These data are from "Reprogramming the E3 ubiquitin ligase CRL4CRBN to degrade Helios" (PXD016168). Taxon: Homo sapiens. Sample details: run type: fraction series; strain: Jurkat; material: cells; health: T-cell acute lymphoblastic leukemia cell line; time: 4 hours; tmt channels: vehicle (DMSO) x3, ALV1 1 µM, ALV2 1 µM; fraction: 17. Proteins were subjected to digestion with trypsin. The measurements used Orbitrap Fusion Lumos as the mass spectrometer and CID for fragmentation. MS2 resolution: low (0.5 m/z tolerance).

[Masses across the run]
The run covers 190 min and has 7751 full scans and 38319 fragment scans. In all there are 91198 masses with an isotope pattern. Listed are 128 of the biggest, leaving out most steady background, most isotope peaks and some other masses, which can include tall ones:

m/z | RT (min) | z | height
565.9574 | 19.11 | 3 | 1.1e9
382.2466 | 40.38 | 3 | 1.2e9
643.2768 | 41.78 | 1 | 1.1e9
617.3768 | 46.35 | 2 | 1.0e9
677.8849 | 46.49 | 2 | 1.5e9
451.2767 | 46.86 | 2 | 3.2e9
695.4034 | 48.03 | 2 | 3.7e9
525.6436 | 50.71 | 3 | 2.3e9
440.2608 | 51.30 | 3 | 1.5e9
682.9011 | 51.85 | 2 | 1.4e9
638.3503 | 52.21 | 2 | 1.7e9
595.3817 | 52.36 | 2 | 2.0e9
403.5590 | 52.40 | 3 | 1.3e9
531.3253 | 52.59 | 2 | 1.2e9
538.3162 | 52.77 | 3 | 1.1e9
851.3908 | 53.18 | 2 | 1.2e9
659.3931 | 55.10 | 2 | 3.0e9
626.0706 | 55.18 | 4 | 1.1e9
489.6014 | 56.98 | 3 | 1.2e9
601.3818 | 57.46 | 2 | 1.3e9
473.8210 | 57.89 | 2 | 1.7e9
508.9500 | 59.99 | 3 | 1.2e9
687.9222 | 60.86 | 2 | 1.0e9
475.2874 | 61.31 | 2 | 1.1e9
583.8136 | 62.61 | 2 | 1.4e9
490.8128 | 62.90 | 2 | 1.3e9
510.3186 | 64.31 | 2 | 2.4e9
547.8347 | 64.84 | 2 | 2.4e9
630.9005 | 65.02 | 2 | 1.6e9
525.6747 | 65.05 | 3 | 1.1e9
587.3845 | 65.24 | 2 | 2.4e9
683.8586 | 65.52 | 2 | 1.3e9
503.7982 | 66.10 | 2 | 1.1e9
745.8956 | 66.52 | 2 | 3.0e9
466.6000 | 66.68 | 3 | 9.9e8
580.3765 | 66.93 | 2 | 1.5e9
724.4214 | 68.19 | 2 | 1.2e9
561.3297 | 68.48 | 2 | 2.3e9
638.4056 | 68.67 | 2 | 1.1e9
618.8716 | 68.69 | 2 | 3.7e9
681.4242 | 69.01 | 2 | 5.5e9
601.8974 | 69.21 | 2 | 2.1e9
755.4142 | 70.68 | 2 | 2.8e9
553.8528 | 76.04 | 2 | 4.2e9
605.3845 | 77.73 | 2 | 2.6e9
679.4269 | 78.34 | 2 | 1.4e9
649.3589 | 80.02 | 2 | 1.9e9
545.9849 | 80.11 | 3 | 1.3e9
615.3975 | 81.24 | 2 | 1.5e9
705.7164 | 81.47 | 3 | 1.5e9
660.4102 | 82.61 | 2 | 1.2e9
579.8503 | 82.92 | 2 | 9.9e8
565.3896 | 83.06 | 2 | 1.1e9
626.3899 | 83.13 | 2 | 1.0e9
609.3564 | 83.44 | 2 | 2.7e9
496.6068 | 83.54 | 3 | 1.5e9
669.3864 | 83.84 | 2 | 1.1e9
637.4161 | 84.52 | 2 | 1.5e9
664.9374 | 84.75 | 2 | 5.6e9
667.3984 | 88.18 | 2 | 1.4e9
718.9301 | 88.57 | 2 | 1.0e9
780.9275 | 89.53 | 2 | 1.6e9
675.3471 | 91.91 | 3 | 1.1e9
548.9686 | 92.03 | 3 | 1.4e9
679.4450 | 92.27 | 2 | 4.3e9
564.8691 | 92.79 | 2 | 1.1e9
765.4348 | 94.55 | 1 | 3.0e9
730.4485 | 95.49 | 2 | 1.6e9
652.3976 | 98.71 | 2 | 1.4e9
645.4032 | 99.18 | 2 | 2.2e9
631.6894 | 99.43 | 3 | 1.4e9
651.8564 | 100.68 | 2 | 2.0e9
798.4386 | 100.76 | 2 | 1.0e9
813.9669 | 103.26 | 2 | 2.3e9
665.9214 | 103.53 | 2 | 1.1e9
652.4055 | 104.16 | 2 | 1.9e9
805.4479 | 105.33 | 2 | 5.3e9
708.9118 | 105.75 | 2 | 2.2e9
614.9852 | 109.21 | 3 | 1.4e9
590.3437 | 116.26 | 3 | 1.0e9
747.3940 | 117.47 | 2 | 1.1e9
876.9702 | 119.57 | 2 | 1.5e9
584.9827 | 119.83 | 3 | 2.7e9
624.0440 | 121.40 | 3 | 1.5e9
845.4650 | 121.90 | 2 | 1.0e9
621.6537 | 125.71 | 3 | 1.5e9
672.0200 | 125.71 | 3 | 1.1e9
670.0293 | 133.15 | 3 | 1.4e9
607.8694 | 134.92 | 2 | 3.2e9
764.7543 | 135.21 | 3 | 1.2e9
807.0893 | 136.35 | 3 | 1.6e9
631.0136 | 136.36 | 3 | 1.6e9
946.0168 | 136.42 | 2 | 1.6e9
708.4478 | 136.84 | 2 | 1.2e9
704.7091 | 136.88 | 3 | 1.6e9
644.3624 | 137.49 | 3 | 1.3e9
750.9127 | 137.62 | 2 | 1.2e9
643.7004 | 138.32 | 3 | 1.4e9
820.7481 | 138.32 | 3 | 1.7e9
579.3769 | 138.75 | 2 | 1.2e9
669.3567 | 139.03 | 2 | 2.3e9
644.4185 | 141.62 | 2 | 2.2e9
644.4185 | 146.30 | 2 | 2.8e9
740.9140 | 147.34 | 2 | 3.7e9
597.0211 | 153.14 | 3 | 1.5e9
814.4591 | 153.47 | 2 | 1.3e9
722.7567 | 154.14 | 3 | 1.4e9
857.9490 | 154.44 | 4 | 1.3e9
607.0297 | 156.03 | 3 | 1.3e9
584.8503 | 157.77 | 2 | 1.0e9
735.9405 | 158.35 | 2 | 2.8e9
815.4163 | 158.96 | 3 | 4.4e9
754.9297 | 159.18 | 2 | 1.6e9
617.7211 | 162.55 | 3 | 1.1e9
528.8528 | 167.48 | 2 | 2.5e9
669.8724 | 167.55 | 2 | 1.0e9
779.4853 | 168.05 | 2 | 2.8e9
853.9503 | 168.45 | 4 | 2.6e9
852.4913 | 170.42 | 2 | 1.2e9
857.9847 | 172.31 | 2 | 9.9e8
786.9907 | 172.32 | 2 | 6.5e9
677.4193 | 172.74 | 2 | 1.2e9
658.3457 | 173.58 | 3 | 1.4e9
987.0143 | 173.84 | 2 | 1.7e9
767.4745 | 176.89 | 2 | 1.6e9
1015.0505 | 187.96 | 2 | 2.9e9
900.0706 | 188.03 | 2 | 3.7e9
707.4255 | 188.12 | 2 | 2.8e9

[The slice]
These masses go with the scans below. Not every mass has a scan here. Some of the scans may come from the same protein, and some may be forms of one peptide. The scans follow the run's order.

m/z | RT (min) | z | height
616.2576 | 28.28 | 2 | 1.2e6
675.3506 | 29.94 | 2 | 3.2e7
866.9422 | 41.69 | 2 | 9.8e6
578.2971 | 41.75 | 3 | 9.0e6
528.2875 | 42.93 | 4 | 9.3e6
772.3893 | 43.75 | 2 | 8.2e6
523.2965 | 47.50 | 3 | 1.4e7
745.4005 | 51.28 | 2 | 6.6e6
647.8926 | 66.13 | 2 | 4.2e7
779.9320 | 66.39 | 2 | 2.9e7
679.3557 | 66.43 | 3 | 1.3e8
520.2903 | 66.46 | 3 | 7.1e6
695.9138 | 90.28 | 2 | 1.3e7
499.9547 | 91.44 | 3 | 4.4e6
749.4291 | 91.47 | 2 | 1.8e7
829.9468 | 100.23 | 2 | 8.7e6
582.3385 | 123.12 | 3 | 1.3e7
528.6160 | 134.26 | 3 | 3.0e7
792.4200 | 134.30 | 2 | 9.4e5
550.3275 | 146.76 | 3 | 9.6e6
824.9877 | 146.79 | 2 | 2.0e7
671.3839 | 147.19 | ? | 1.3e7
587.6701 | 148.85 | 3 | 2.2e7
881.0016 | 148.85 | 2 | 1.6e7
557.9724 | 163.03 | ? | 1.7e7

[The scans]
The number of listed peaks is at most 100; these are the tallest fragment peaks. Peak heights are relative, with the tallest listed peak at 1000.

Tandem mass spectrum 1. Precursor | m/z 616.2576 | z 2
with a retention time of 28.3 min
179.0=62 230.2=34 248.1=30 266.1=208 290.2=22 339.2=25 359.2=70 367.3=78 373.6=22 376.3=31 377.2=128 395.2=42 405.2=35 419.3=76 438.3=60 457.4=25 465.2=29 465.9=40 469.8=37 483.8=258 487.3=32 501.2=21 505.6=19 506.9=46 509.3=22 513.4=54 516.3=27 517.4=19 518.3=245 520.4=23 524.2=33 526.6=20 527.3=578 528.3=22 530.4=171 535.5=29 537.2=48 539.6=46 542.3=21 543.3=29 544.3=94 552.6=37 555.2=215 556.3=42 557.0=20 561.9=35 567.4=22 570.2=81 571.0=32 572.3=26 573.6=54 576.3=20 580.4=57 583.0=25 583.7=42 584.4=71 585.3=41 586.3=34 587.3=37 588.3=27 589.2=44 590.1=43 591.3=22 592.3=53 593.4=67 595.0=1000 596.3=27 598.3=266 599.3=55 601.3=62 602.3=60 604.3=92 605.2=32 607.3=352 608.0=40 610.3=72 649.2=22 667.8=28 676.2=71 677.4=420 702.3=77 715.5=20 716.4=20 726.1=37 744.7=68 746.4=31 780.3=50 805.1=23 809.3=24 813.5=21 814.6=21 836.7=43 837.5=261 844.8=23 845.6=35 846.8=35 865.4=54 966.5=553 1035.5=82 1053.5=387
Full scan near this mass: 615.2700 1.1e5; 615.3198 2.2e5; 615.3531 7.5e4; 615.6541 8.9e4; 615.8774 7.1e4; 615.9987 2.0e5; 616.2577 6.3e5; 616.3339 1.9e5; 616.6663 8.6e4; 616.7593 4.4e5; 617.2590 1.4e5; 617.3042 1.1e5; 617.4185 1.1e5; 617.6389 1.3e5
Candidate: (tmt)-HYFC(cam)ESC(cam)
Chance of being right: 99%
Protein: E3 ubiquitin-protein ligase RNF113A (RNF113A, O15541) (or a close relative)
Identified fragments: y1 at 179.0; y2-H2O at 248.1; y2 at 266.1; a1 at 339.2; b1 at 367.3; y3-H2O at 377.2; y3 at 395.2; b5++ at 483.8; b6-H2O++ at 518.3; b6++ at 527.3; b2 at 530.4; y4-H2O at 537.2; y4 at 555.2; y4 isotope at 556.3; parent-H2O++ at 607.3; b3 at 677.4; y5 at 702.3; b4 at 837.5; y6 at 865.4; b5 at 966.5; b6-H2O at 1035.5; b6 at 1053.5

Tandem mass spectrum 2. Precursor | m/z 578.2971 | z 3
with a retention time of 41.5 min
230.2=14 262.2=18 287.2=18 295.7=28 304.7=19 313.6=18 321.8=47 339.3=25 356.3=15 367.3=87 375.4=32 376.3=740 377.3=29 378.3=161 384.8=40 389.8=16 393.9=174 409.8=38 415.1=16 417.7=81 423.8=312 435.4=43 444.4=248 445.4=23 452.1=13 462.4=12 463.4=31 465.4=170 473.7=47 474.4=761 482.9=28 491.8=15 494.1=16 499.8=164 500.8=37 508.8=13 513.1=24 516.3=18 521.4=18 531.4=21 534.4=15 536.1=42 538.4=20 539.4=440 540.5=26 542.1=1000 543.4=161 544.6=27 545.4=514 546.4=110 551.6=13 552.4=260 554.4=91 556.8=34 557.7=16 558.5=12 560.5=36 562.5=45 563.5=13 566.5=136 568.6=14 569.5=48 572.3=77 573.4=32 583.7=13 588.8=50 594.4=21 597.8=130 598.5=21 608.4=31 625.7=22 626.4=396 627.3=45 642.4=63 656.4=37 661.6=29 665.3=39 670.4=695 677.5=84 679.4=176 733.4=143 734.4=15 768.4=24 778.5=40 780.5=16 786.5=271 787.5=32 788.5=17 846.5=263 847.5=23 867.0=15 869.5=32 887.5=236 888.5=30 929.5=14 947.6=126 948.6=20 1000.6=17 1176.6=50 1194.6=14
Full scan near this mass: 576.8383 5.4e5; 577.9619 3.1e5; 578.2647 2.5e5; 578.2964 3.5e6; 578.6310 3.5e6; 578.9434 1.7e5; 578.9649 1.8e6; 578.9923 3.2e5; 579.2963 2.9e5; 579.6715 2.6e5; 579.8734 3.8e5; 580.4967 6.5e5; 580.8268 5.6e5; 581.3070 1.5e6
Candidate: (tmt)-SGAQC(cam)ITC(cam)SYK(tmt)
Chance of being right: 99%
Protein: FACT complex subunit SSRP1 (SSRP1, Q08945)
Identified fragments: b5++ at 367.3; y1 at 376.3; y1 isotope at 377.3; y4++ at 393.9; b6++ at 423.8; y5++ at 444.4; b7-H2O++ at 465.4; b7++ at 474.4; y2 at 539.4; y2 isotope at 540.5; b8-H2O++ or a4 at 545.4; b8++ at 554.4; b9-H2O++ at 588.8; b9++ at 597.8; y3-H2O at 608.4; y3 at 626.4; y3 isotope at 627.3; b10-H2O++ at 670.4; b10++ at 679.4; b5 at 733.4; b5 isotope at 734.4; y4-H2O at 768.4; y4 at 786.5; y4 isotope at 787.5; b6 at 846.5; b6 isotope at 847.5; y5-H2O at 869.5; y5 at 887.5; y5 isotope at 888.5; b7 at 947.6; b7 isotope at 948.6; y6 at 1000.6; b9-H2O at 1176.6; b9 at 1194.6

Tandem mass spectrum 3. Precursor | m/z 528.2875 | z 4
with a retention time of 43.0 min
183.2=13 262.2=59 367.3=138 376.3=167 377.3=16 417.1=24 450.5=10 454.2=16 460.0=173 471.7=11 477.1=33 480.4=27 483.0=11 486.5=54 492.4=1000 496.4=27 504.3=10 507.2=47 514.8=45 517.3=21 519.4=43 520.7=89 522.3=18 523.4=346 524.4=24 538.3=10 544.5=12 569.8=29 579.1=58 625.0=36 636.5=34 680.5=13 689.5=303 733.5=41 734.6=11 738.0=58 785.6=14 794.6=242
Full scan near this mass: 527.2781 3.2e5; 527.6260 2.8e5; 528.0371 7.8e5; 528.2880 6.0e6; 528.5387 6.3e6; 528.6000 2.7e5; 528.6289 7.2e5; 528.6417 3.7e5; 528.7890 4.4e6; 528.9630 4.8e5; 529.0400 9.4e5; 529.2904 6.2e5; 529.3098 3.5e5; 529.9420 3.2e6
Candidate: (tmt)-IHQC(cam)QHTNEPLFK(tmt)
Chance of being right: 99%
Protein: Transcription factor IIIA (GTF3A, Q92664)
Identified fragments: y2++ at 262.2; y4++ at 367.3; y1 at 376.3; y1 isotope at 377.3; b9+++ at 460.0; b2 at 480.4; b10+++ at 492.4; b6++ at 517.3; y2 at 523.4; y2 isotope at 524.4; b8++ at 625.0; y3 at 636.5; b9++ at 689.5; y4 at 733.5; y4 isotope at 734.6; b10++ at 738.0; b11++ at 794.6

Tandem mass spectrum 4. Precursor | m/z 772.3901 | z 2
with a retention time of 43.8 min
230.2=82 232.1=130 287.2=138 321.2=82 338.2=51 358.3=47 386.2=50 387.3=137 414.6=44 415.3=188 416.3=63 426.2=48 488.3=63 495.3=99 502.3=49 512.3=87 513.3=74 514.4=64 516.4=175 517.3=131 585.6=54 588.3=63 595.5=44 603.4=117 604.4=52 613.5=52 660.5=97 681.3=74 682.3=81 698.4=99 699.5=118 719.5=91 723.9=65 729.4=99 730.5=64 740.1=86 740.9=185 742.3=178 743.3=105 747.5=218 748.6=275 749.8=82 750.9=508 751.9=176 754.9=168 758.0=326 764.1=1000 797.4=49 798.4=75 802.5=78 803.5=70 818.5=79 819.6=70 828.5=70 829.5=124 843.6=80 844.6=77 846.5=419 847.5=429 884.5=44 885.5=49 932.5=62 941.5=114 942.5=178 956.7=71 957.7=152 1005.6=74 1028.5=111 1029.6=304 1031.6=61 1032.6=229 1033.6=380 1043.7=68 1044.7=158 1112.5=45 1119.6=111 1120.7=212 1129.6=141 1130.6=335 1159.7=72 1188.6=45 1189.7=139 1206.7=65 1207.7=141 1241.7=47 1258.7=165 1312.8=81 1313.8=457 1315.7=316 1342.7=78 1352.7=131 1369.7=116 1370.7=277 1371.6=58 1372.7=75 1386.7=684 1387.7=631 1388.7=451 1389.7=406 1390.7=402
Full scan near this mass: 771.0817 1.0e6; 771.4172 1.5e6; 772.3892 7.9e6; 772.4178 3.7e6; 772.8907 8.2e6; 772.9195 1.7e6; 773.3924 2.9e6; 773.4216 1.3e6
Candidate: (tmt)-GQTSGSVWSSYR
Chance of being right: 99%
Protein: DDB1- and CUL4-associated factor 15 (DCAF15, Q66K64)
Identified fragments: b1 at 287.2; y2-NH3 at 321.2; y2 at 338.2; a2 at 387.3; b2 at 415.3; b2 isotope at 416.3; a3 at 488.3; y4-NH3 at 495.3; y4 at 512.3; b3 at 516.4; b4-H2O at 585.6; b4 at 603.4; b4 isotope at 604.4; b5 at 660.5; y5-NH3 at 681.3; y5 at 698.4; a6 at 719.5; b6-H2O at 729.4; b6 at 747.5; y6 at 797.4; a7 at 818.5; b7-H2O at 828.5; b7-NH3 at 829.5; b7 at 846.5; y7 at 884.5; y8 at 941.5; y9 at 1028.5; b8 at 1032.6; y10-NH3 at 1112.5; b9 at 1119.6; y10 at 1129.6; b10-H2O at 1188.6; b10-NH3 at 1189.7; b10 at 1206.7; b11-NH3 at 1352.7; b11 at 1369.7

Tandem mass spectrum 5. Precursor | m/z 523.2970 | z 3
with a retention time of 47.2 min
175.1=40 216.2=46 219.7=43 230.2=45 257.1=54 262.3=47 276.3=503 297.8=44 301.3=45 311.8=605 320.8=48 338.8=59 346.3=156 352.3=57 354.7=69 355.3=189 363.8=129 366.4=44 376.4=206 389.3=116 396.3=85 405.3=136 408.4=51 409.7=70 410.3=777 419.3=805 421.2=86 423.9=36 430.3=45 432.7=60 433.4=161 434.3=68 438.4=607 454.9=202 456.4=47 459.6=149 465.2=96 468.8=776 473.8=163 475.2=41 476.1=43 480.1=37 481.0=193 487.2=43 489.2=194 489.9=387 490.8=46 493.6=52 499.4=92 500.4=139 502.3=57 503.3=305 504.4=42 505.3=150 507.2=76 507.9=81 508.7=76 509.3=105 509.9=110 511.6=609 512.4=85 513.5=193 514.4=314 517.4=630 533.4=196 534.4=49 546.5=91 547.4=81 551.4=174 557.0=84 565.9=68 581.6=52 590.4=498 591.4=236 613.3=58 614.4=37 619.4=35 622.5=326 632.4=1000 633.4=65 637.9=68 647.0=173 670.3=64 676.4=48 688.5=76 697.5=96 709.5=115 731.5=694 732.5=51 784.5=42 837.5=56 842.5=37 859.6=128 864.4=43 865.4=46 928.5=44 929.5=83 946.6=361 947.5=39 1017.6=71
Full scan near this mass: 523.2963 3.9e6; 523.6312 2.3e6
Candidate: (tmt)-AHLASQVENLTR
Chance of being right: 99%
Protein: Centrosomal protein of 128 kDa (CEP128, Q6ZU80)
Identified fragments: y1 at 175.1; y2 at 276.3; b1 at 301.3; b4++ at 311.8; b5++ at 355.3; y6++ at 366.4; y3 at 389.3; a2 at 410.3; b6++ at 419.3; y7++ at 430.3; b2 at 438.4; b7++ at 468.8; y8++ at 473.8; y9-H2O++ at 500.4; y4 at 503.3; y4 isotope at 504.4; y9++ at 509.3; parent-H2O+++ at 517.4; b8++ or b3-H2O at 533.4; b3 at 551.4; y10-H2O++ at 557.0; y10++ at 565.9; b9++ at 590.4; b4 at 622.5; y5 at 632.4; y5 isotope at 633.4; b10++ at 647.0; b11++ at 697.5; b5 at 709.5; y6 at 731.5; y6 isotope at 732.5; b6 at 837.5; y7 at 859.6; y8-NH3 at 929.5; y8 at 946.6; y8 isotope at 947.5; y9 at 1017.6

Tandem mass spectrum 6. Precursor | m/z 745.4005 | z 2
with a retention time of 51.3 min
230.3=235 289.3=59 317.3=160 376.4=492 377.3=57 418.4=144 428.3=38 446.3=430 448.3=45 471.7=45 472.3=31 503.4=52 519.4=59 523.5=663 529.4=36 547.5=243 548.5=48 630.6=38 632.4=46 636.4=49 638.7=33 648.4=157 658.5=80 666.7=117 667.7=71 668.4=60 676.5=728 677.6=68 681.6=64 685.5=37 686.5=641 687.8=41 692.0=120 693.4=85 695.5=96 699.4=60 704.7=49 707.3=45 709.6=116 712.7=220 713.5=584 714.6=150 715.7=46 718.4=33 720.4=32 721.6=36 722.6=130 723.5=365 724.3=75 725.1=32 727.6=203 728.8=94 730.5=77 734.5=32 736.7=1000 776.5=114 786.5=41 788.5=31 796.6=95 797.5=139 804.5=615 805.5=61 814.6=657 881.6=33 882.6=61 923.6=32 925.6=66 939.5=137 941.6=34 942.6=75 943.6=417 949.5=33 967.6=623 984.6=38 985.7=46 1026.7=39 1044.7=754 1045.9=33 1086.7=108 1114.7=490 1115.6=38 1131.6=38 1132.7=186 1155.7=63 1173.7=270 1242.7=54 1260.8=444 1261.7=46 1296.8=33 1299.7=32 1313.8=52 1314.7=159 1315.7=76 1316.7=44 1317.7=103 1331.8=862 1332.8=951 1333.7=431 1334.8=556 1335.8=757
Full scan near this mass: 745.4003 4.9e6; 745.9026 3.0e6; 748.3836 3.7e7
Candidate: (tmt)-SETEQYFK(tmt)
Chance of being right: 99%
Protein: Centrosomal protein of 95 kDa (CEP95, Q96GE4)
Identified fragments: a1 at 289.3; b1 at 317.3; y1 at 376.4; y1 isotope at 377.3; a2 at 418.4; b2-H2O at 428.3; b2 at 446.3; y5++ at 472.3; a3 at 519.4; y2 at 523.5; b3-H2O at 529.4; b3 at 547.5; b3 isotope at 548.5; a4 at 648.4; b4-H2O at 658.5; y3-H2O at 668.4; b4 at 676.5; b4 isotope at 677.6; y3 at 686.5; parent-H2O++ at 736.7; a5 at 776.5; b5-H2O at 786.5; y4-H2O at 796.6; y4-NH3 at 797.5; b5 at 804.5; b5 isotope at 805.5; y4 at 814.6; y5-H2O at 925.6; a6 at 939.5; y5 at 943.6; b6-H2O at 949.5; b6 at 967.6; y6-H2O at 1026.7; y6 at 1044.7; a7 at 1086.7; b7 at 1114.7; b7 isotope at 1115.6; y7-H2O at 1155.7; y7 at 1173.7

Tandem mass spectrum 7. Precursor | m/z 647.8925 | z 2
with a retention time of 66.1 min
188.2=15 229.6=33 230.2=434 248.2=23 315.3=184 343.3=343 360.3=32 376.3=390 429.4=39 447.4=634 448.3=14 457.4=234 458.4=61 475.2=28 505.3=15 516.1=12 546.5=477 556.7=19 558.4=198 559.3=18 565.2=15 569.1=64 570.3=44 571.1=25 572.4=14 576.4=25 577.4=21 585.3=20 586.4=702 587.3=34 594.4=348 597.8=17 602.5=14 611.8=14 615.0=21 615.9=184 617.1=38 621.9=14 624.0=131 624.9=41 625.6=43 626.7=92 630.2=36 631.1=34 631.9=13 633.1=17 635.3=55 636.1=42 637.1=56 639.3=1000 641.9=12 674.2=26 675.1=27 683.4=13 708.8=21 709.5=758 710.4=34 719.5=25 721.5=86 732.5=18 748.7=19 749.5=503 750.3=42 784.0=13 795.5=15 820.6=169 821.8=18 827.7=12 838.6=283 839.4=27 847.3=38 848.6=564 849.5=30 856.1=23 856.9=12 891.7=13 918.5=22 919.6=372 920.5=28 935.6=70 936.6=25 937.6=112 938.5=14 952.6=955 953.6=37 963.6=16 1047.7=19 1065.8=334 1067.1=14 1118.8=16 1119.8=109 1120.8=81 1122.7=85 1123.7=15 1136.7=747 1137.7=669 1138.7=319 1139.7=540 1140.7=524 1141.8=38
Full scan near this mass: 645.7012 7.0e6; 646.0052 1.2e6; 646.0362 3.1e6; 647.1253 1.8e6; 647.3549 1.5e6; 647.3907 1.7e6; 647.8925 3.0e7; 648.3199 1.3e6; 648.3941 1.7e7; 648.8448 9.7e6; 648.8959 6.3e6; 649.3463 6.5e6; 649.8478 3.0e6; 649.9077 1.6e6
Candidate: (tmt)-LNEYVAK(tmt)
Chance of being right: 99%
Protein: Leukocyte surface antigen CD53 (CD53, P19397)
Identified fragments: a1 at 315.3; b1 at 343.3; y1 at 376.3; y2 at 447.4; y2 isotope at 448.3; b2 at 457.4; b2 isotope at 458.4; y3 at 546.5; a3 at 558.4; b3 at 586.4; b3 isotope at 587.3; parent-H2O++ at 639.3; y4 at 709.5; y4 isotope at 710.4; a4 at 721.5; b4 at 749.5; b4 isotope at 750.3; y5-H2O or a5 at 820.6; y5 at 838.6; y5 isotope at 839.4; b5 at 848.6; b5 isotope at 849.5; b6 at 919.6; b6 isotope at 920.5; y6-NH3 at 935.6; y6-NH3 isotope at 936.6; y6 at 952.6; y6 isotope at 953.6

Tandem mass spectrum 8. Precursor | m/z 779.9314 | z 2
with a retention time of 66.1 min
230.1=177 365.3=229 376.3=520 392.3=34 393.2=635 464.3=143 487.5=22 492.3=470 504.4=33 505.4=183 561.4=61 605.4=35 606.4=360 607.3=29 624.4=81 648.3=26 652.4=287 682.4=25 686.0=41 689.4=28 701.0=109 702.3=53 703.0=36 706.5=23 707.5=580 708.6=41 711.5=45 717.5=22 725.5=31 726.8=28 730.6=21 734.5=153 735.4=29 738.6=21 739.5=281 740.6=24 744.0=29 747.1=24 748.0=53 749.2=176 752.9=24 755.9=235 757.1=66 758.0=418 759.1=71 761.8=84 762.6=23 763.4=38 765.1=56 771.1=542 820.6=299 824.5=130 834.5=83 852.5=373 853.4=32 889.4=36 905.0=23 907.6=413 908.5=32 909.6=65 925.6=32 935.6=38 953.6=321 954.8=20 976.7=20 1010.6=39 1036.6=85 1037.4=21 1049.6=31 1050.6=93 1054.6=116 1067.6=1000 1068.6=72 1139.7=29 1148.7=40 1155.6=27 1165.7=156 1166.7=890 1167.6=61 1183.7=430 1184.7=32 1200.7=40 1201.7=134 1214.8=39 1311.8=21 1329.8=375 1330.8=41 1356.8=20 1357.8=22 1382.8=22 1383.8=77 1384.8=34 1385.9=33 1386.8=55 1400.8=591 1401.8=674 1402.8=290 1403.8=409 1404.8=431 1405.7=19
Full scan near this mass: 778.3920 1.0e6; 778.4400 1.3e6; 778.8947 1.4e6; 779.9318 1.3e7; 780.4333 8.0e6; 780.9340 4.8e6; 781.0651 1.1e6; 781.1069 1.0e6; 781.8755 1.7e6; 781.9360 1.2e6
Candidate: (tmt)-YVC(cam)SLTTEK(tmt)
Chance of being right: 99%
Protein: Schlafen family member 11 (SLFN11, Q7Z7L1)
Identified fragments: a1 at 365.3; y1 at 376.3; b1 at 393.2; a2 at 464.3; b2 at 492.3; y2 at 505.4; y3 at 606.4; y3 isotope at 607.3; a3 at 624.4; b3 at 652.4; y4-H2O at 689.4; y4 at 707.5; y4 isotope at 708.6; a4 at 711.5; b4 at 739.5; b4 isotope at 740.6; parent-H2O++ at 771.1; y5 at 820.6; a5 at 824.5; b5-H2O at 834.5; b5 at 852.5; b5 isotope at 853.4; y6 at 907.6; y6 isotope at 908.5; a6 at 925.6; b6-H2O at 935.6; b6 at 953.6; b6 isotope at 954.8; b7-H2O at 1036.6; b7-H2O isotope at 1037.4; y7-H2O at 1049.6; y7-NH3 at 1050.6; b7 at 1054.6; y7 at 1067.6; y7 isotope at 1068.6; y8-H2O at 1148.7; b8-H2O at 1165.7; y8 at 1166.7; y8 isotope at 1167.6; b8 at 1183.7; b8 isotope at 1184.7

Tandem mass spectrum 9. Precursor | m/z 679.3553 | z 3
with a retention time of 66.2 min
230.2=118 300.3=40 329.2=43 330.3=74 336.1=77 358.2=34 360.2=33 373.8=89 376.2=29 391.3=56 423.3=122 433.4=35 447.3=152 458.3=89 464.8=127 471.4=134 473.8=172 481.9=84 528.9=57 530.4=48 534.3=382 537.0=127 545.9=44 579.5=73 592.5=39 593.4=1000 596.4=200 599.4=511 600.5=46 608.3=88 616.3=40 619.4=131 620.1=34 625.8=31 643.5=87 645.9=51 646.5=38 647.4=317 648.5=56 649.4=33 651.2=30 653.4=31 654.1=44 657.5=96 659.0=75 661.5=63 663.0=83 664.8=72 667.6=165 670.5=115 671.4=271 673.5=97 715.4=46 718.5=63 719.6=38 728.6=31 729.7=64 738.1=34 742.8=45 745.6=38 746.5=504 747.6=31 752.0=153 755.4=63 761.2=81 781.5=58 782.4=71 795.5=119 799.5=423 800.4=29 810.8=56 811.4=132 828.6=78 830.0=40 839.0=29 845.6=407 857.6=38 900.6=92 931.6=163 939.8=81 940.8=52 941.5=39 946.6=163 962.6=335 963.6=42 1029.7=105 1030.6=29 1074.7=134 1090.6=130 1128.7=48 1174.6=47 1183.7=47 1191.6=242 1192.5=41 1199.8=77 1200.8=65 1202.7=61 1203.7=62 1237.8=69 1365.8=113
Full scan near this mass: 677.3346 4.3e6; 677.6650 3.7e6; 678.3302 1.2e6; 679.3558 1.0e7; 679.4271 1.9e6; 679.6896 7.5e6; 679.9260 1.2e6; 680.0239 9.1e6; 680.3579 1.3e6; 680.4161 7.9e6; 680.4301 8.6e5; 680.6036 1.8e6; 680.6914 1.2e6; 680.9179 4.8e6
Candidate: (tmt)-GAIQFVTQYQHSSGQR
Chance of being right: 99%
Protein: Protein transport protein Sec23A (SEC23A, Q15436)
Identified fragments: a2 at 330.3; b2 at 358.2; y3 at 360.2; b5++ at 373.8; b6++ at 423.3; y4 at 447.3; b3 at 471.4; y8++ at 481.9; y5 at 534.3; y9-H2O++ at 537.0; y9++ at 545.9; y10++ at 596.4; b4 at 599.4; b4 isotope at 600.5; b9++ at 619.4; y11++ at 645.9; y6-H2O at 653.4; y6 at 671.4; parent-H2O+++ at 673.5; b5-H2O at 728.6; b5 at 746.5; b5 isotope at 747.6; b11++ at 752.0; y7-H2O at 781.5; y7-NH3 at 782.4; b12++ at 795.5; y7 at 799.5; y7 isotope at 800.4; b6-NH3 at 828.6; b13++ at 839.0; b6 at 845.6; b15++ at 931.6; b7 at 946.6; y8 at 962.6; y8 isotope at 963.6; b8 at 1074.7; y9 at 1090.6; y10-NH3 at 1174.6; y10 at 1191.6; y10 isotope at 1192.5; b9 at 1237.8; b10 at 1365.8

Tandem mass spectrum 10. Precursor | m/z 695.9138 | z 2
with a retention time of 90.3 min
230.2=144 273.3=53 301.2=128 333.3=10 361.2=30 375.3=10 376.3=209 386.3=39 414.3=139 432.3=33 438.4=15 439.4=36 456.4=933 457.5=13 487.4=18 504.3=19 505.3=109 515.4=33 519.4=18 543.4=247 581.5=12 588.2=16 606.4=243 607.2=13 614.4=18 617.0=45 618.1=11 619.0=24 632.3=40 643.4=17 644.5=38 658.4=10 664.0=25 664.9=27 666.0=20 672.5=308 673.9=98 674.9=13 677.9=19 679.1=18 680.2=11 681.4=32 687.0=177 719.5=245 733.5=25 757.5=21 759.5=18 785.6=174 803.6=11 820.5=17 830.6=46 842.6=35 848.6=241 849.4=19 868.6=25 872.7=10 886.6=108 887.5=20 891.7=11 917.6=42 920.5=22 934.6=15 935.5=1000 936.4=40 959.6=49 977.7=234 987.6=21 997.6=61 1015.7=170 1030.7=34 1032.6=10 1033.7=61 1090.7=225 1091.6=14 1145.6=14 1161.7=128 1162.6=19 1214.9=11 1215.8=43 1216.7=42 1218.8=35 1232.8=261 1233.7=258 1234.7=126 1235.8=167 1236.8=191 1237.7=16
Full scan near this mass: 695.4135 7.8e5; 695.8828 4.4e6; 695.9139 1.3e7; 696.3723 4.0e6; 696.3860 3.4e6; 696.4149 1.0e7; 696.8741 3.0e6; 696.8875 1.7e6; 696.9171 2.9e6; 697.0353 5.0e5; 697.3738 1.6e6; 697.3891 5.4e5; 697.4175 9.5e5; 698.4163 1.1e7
Candidate: (tmt)-ALEELTEK(tmt)
Chance of being right: 99%
Protein: Centrosomal protein of 128 kDa (CEP128, Q6ZU80)
Identified fragments: a1 at 273.3; b1 at 301.2; y1 at 376.3; a2 at 386.3; b2 at 414.3; y2 at 505.3; a3 at 515.4; b3 at 543.4; y3 at 606.4; a4 at 644.5; b4 at 672.5; parent-H2O++ at 687.0; y4 at 719.5; a5 at 757.5; b5 at 785.6; y5-H2O at 830.6; y5 at 848.6; b6-H2O at 868.6; b6 at 886.6; b6 isotope at 887.5; y6-H2O at 959.6; y6 at 977.7; a7 at 987.6; b7-H2O at 997.6; b7 at 1015.7; y7 at 1090.7; y7 isotope at 1091.6

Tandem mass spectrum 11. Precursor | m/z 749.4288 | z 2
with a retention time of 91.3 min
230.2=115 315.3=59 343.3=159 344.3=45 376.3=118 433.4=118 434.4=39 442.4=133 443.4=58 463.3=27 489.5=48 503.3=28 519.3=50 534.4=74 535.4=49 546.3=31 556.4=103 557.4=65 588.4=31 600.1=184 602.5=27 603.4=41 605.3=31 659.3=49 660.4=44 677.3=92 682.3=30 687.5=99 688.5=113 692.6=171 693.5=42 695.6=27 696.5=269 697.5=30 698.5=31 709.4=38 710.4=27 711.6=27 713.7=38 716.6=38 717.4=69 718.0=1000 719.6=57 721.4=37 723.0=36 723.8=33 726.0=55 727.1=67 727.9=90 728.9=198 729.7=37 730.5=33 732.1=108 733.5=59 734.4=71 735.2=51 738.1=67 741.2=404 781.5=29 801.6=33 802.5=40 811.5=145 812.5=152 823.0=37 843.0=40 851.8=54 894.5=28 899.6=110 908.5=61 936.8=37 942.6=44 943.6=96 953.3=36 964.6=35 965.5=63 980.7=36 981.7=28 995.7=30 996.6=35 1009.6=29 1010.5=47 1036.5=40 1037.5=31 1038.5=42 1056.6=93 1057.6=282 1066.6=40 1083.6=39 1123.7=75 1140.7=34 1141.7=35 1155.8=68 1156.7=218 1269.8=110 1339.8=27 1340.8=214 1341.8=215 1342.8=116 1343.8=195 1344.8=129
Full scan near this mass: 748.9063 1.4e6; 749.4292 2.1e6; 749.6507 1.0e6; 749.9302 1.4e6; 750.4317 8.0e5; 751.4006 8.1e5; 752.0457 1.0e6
Candidate: (tmt)-LVNMGGYTGK(tmt)
Chance of being right: 99%
Protein: Schlafen family member 11 (SLFN11, Q7Z7L1) (or a close relative)
Identified fragments: a1 at 315.3; b1 at 343.3; y1 at 376.3; y2 at 433.4; y2 isotope at 434.4; b2 at 442.4; y3 at 534.4; b3 at 556.4; b4 at 687.5; b6 at 801.6; y6 at 811.5; y7 at 942.6; b7 at 964.6; y8-H2O at 1038.5; y8 at 1056.6; y9 at 1155.8

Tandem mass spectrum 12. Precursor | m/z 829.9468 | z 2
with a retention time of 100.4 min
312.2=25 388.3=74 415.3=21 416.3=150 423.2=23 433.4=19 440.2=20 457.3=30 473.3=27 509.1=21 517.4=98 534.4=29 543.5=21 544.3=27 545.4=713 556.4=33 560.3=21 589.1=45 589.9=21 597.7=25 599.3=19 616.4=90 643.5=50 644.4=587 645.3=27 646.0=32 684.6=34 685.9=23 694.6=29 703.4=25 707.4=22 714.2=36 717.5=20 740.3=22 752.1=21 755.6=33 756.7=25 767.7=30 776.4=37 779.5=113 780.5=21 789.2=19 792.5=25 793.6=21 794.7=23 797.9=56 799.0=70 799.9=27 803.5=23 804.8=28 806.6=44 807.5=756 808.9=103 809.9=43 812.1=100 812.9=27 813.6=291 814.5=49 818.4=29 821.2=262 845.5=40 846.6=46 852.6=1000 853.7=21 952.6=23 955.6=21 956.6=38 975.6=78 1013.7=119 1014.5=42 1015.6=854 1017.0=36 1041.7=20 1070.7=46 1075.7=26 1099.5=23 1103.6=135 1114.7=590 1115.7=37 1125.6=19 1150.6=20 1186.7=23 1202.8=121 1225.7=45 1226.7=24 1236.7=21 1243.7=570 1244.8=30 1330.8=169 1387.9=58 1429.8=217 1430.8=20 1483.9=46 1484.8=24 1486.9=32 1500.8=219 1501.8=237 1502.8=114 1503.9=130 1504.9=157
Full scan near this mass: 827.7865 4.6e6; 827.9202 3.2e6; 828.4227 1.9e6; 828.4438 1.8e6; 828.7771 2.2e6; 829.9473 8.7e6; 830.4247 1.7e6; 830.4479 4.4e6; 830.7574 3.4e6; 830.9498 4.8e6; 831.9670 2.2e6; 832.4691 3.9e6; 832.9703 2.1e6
Candidate: (tmt)-WEVYPAQVQGPR
Chance of being right: 99%
Protein: Centrosomal protein of 95 kDa (CEP95, Q96GE4)
Identified fragments: y3-NH3 at 312.2; a1 at 388.3; b1 at 416.3; y4 at 457.3; a2 at 517.4; b2 at 545.4; y5 at 556.4; a3 at 616.4; b3 at 644.4; b3 isotope at 645.3; y6 at 684.6; y7 at 755.6; a4 at 779.5; b4 at 807.5; parent-H2O++ at 821.2; y8 at 852.6; y8 isotope at 853.7; b6 at 975.6; y9 at 1015.6; a7 at 1075.7; b7 at 1103.6; y10 at 1114.7; y10 isotope at 1115.7; b8 at 1202.8; y11-H2O at 1225.7; y11 at 1243.7; y11 isotope at 1244.8; b9 at 1330.8; b10 at 1387.9

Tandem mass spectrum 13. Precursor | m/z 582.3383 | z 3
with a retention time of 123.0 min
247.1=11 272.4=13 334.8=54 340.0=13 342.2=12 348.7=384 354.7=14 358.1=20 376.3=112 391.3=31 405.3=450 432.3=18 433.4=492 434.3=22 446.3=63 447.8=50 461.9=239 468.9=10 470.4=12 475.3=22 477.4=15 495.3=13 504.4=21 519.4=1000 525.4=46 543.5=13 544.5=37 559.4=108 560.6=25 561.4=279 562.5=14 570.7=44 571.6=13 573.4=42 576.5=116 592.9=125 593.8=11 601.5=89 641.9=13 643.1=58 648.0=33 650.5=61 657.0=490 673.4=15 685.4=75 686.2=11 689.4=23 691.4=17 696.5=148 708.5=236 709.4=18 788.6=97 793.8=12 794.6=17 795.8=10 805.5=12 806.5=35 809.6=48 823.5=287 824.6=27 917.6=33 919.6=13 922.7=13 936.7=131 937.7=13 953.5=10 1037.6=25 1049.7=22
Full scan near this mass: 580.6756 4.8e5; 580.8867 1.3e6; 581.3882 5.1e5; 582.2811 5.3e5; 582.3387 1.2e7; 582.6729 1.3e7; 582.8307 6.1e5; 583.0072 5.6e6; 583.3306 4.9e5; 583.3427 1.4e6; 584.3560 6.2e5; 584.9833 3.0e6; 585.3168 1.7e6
Candidate: (tmt)-SELHLLDFQGK(tmt)
Chance of being right: 99%
Protein: Probable U3 small nucleolar RNA-associated protein 11 (UTP11, Q9Y3A2)
Identified fragments: b4++ at 348.7; y1 at 376.3; b5++ at 405.3; y2 at 433.4; y2 isotope at 434.3; b2 at 446.3; b6++ at 461.9; b7++ at 519.4; y7++ at 525.4; y3-NH3 at 544.5; b3 at 559.4; y3 at 561.4; y3 isotope at 562.5; parent-H2O+++ at 576.5; b8++ at 592.9; b9-H2O++ at 648.0; y9++ at 650.5; b9++ at 657.0; b10++ at 685.4; b4 at 696.5; y4 at 708.5; y4 isotope at 709.4; y5-NH3 at 806.5; b5 at 809.6; y5 at 823.5; y5 isotope at 824.6; y6 at 936.7; y6 isotope at 937.7; b7 at 1037.6; y7 at 1049.7

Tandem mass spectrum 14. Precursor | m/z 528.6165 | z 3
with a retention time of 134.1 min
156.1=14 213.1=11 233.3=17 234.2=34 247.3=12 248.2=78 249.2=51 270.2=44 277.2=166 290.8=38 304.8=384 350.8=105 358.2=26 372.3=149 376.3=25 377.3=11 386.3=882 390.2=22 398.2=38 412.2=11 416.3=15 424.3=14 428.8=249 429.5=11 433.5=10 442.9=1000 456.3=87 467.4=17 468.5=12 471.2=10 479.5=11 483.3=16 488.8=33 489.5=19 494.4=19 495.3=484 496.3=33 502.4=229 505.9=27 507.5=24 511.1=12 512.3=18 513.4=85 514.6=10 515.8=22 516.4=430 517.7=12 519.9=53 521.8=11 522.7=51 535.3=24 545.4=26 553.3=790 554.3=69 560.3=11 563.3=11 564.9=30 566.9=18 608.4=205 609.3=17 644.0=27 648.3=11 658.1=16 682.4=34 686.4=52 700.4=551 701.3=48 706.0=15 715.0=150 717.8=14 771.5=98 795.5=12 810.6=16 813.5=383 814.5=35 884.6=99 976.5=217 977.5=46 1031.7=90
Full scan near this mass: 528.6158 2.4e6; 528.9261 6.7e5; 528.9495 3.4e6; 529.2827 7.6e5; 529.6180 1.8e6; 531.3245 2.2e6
Candidate: (tmt)-QHLYIFPWGGH
Chance of being right: 99%
Protein: Schlafen family member 11 (SLFN11, Q7Z7L1)
Identified fragments: b2++ at 248.2; y3 at 270.2; y5++ at 277.2; b3++ at 304.8; y6++ at 350.8; b1 at 358.2; b4++ at 386.3; b5++ at 442.9; y4 at 456.3; y8++ at 488.8; b2 at 495.3; b2 isotope at 496.3; b6-H2O++ at 507.5; b6++ at 516.4; parent-H2O+++ at 522.7; y9++ at 545.4; y5 at 553.3; y5 isotope at 554.3; b7++ at 564.9; b3 at 608.4; b3 isotope at 609.3; b9++ at 686.4; y6 at 700.4; y6 isotope at 701.3; b10++ at 715.0; b4 at 771.5; y7 at 813.5; y7 isotope at 814.5; b5 at 884.6; y8 at 976.5; y8 isotope at 977.5; b6 at 1031.7

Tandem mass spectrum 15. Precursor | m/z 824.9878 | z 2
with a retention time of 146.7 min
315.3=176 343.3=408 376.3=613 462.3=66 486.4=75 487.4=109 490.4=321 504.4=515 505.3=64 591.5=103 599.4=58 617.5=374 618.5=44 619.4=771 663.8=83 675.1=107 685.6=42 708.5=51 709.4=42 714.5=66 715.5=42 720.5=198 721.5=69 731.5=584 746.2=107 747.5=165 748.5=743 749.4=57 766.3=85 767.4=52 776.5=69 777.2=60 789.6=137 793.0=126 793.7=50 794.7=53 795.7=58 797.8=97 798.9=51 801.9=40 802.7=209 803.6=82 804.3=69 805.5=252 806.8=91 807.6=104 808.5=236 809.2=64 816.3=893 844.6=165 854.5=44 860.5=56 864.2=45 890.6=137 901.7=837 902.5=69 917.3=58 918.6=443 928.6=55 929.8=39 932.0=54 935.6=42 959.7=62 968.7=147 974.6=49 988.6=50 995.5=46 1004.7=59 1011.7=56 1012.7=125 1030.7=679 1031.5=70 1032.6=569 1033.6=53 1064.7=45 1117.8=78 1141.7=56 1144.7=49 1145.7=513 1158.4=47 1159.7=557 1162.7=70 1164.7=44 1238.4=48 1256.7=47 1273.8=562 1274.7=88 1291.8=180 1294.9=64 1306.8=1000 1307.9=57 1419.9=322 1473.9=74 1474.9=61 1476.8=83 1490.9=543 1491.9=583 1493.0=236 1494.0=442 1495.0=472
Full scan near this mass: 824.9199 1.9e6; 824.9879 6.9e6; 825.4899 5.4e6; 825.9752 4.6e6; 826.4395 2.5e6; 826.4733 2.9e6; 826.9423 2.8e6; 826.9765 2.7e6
Candidate: (tmt)-LFEEGLNIQK(tmt)
Chance of being right: 99%
Protein: Centrosomal protein of 95 kDa (CEP95, Q96GE4)
Identified fragments: a1 at 315.3; b1 at 343.3; y1 at 376.3; a2 at 462.3; y2-H2O at 486.4; y2-NH3 at 487.4; b2 at 490.4; y2 at 504.4; y2 isotope at 505.3; a3 at 591.5; y3-H2O at 599.4; y3 at 617.5; y3 isotope at 618.5; b3 at 619.4; y4-NH3 at 714.5; a4 at 720.5; y4 at 731.5; b4 at 748.5; b4 isotope at 749.4; b5 at 805.5; parent-H2O++ at 816.3; y5 at 844.6; a6 at 890.6; y6 at 901.7; y6 isotope at 902.5; b6 at 918.6; y7-H2O at 1012.7; y7 at 1030.7; y7 isotope at 1031.5; b7 at 1032.6; b7 isotope at 1033.6; y8-H2O at 1141.7; b8 at 1145.7; y8 at 1159.7; b9-NH3 at 1256.7; b9 at 1273.8; b9 isotope at 1274.7; y9 at 1306.8; y9 isotope at 1307.9

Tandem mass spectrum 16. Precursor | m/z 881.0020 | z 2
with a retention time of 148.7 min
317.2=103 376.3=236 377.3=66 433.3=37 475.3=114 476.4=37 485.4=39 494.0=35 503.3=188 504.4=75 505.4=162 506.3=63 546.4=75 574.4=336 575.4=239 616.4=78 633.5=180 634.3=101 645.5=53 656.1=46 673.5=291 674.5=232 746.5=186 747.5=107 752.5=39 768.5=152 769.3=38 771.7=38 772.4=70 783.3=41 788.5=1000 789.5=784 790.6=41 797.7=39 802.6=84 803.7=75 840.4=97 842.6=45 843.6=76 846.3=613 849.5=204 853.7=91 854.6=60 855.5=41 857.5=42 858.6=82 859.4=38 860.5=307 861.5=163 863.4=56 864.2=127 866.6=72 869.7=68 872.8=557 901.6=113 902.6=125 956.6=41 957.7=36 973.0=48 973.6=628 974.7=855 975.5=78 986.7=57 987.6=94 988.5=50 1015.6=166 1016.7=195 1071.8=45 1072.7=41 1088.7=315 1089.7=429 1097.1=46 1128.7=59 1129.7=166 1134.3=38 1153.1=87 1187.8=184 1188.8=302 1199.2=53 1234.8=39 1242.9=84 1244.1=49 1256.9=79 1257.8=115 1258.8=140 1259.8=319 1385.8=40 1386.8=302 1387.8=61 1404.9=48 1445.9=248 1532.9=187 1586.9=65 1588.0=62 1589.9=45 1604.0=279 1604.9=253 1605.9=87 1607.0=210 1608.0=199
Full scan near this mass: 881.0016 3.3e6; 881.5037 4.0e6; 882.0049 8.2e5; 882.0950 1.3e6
Candidate: (tmt)-SWAVDLNLQEK(tmt)
Chance of being right: 99%
Protein: Schlafen family member 11 (SLFN11, Q7Z7L1) (or a close relative)
Identified fragments: b1 at 317.2; y1 at 376.3; y1 isotope at 377.3; a2 at 475.3; b2-H2O at 485.4; b2 at 503.3; b2 isotope at 504.4; y2 at 505.4; y2 isotope at 506.3; a3 at 546.4; b3 at 574.4; y3-NH3 at 616.4; y3 at 633.5; a4 at 645.5; b4 at 673.5; y4 at 746.5; y4 isotope at 747.5; b5 at 788.5; y5-H2O at 842.6; y5-NH3 at 843.6; y5 at 860.5; y5 isotope at 861.5; b6 at 901.6; y6-NH3 at 956.6; y6 at 973.6; a7 at 987.6; b7 at 1015.6; y7 at 1088.7; b8 at 1128.7; y8 at 1187.8; y9 at 1258.8; b10 at 1385.8

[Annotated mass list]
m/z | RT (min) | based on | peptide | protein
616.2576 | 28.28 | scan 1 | (tmt)-HYFC(cam)ESC(cam) | RNF113A (or a close relative)
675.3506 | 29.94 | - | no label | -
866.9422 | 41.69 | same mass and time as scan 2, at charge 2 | (tmt)-SGAQC(cam)ITC(cam)SYK(tmt) | SSRP1
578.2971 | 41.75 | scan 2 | (tmt)-SGAQC(cam)ITC(cam)SYK(tmt) | SSRP1
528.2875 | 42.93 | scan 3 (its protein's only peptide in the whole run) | (tmt)-IHQC(cam)QHTNEPLFK(tmt) | GTF3A (rests on one peptide)
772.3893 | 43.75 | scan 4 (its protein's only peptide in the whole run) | (tmt)-GQTSGSVWSSYR | DCAF15 (rests on one peptide)
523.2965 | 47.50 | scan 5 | (tmt)-AHLASQVENLTR | CEP128
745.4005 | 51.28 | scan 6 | (tmt)-SETEQYFK(tmt) | CEP95
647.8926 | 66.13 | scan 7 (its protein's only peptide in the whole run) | (tmt)-LNEYVAK(tmt) | CD53 (rests on one peptide)
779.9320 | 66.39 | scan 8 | (tmt)-YVC(cam)SLTTEK(tmt) | SLFN11
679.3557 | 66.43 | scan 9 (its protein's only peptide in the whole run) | (tmt)-GAIQFVTQYQHSSGQR | SEC23A (rests on one peptide)
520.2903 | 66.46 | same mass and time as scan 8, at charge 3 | (tmt)-YVC(cam)SLTTEK(tmt) | SLFN11
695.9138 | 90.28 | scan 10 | (tmt)-ALEELTEK(tmt) | CEP128
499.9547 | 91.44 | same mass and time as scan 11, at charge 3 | (tmt)-LVNMGGYTGK(tmt) | SLFN11 (or a close relative)
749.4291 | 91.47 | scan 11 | (tmt)-LVNMGGYTGK(tmt) | SLFN11 (or a close relative)
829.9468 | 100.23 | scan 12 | (tmt)-WEVYPAQVQGPR | CEP95
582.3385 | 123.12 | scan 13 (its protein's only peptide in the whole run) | (tmt)-SELHLLDFQGK(tmt) | UTP11 (rests on one peptide)
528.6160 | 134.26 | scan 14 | (tmt)-QHLYIFPWGGH | SLFN11
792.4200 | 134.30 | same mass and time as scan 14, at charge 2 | (tmt)-QHLYIFPWGGH | SLFN11
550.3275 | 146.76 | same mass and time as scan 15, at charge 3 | (tmt)-LFEEGLNIQK(tmt) | CEP95
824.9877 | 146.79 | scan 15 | (tmt)-LFEEGLNIQK(tmt) | CEP95
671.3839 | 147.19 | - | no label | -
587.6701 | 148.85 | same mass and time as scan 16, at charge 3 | (tmt)-SWAVDLNLQEK(tmt) | SLFN11 (or a close relative)
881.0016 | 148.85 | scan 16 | (tmt)-SWAVDLNLQEK(tmt) | SLFN11 (or a close relative)
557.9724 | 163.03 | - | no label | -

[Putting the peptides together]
- Scans 5 and 10: 2 peptides of Centrosomal protein of 128 kDa (CEP128, Q6ZU80). These scans cover residues 199-206 and 396-407 of its 1094 residues.
- Scans 6, 12 and 15: 3 peptides of Centrosomal protein of 95 kDa (CEP95, Q96GE4). These scans cover residues 123-130, 321-332 and 695-704 of its 821 residues.
- Scans 8, 11, 14 and 16: 4 peptides of Schlafen family member 11 (SLFN11, Q7Z7L1). These scans cover residues 338-346, 444-454, 498-507 and 891-901 of its 901 residues. 2 of the peptides could also come from a close relative.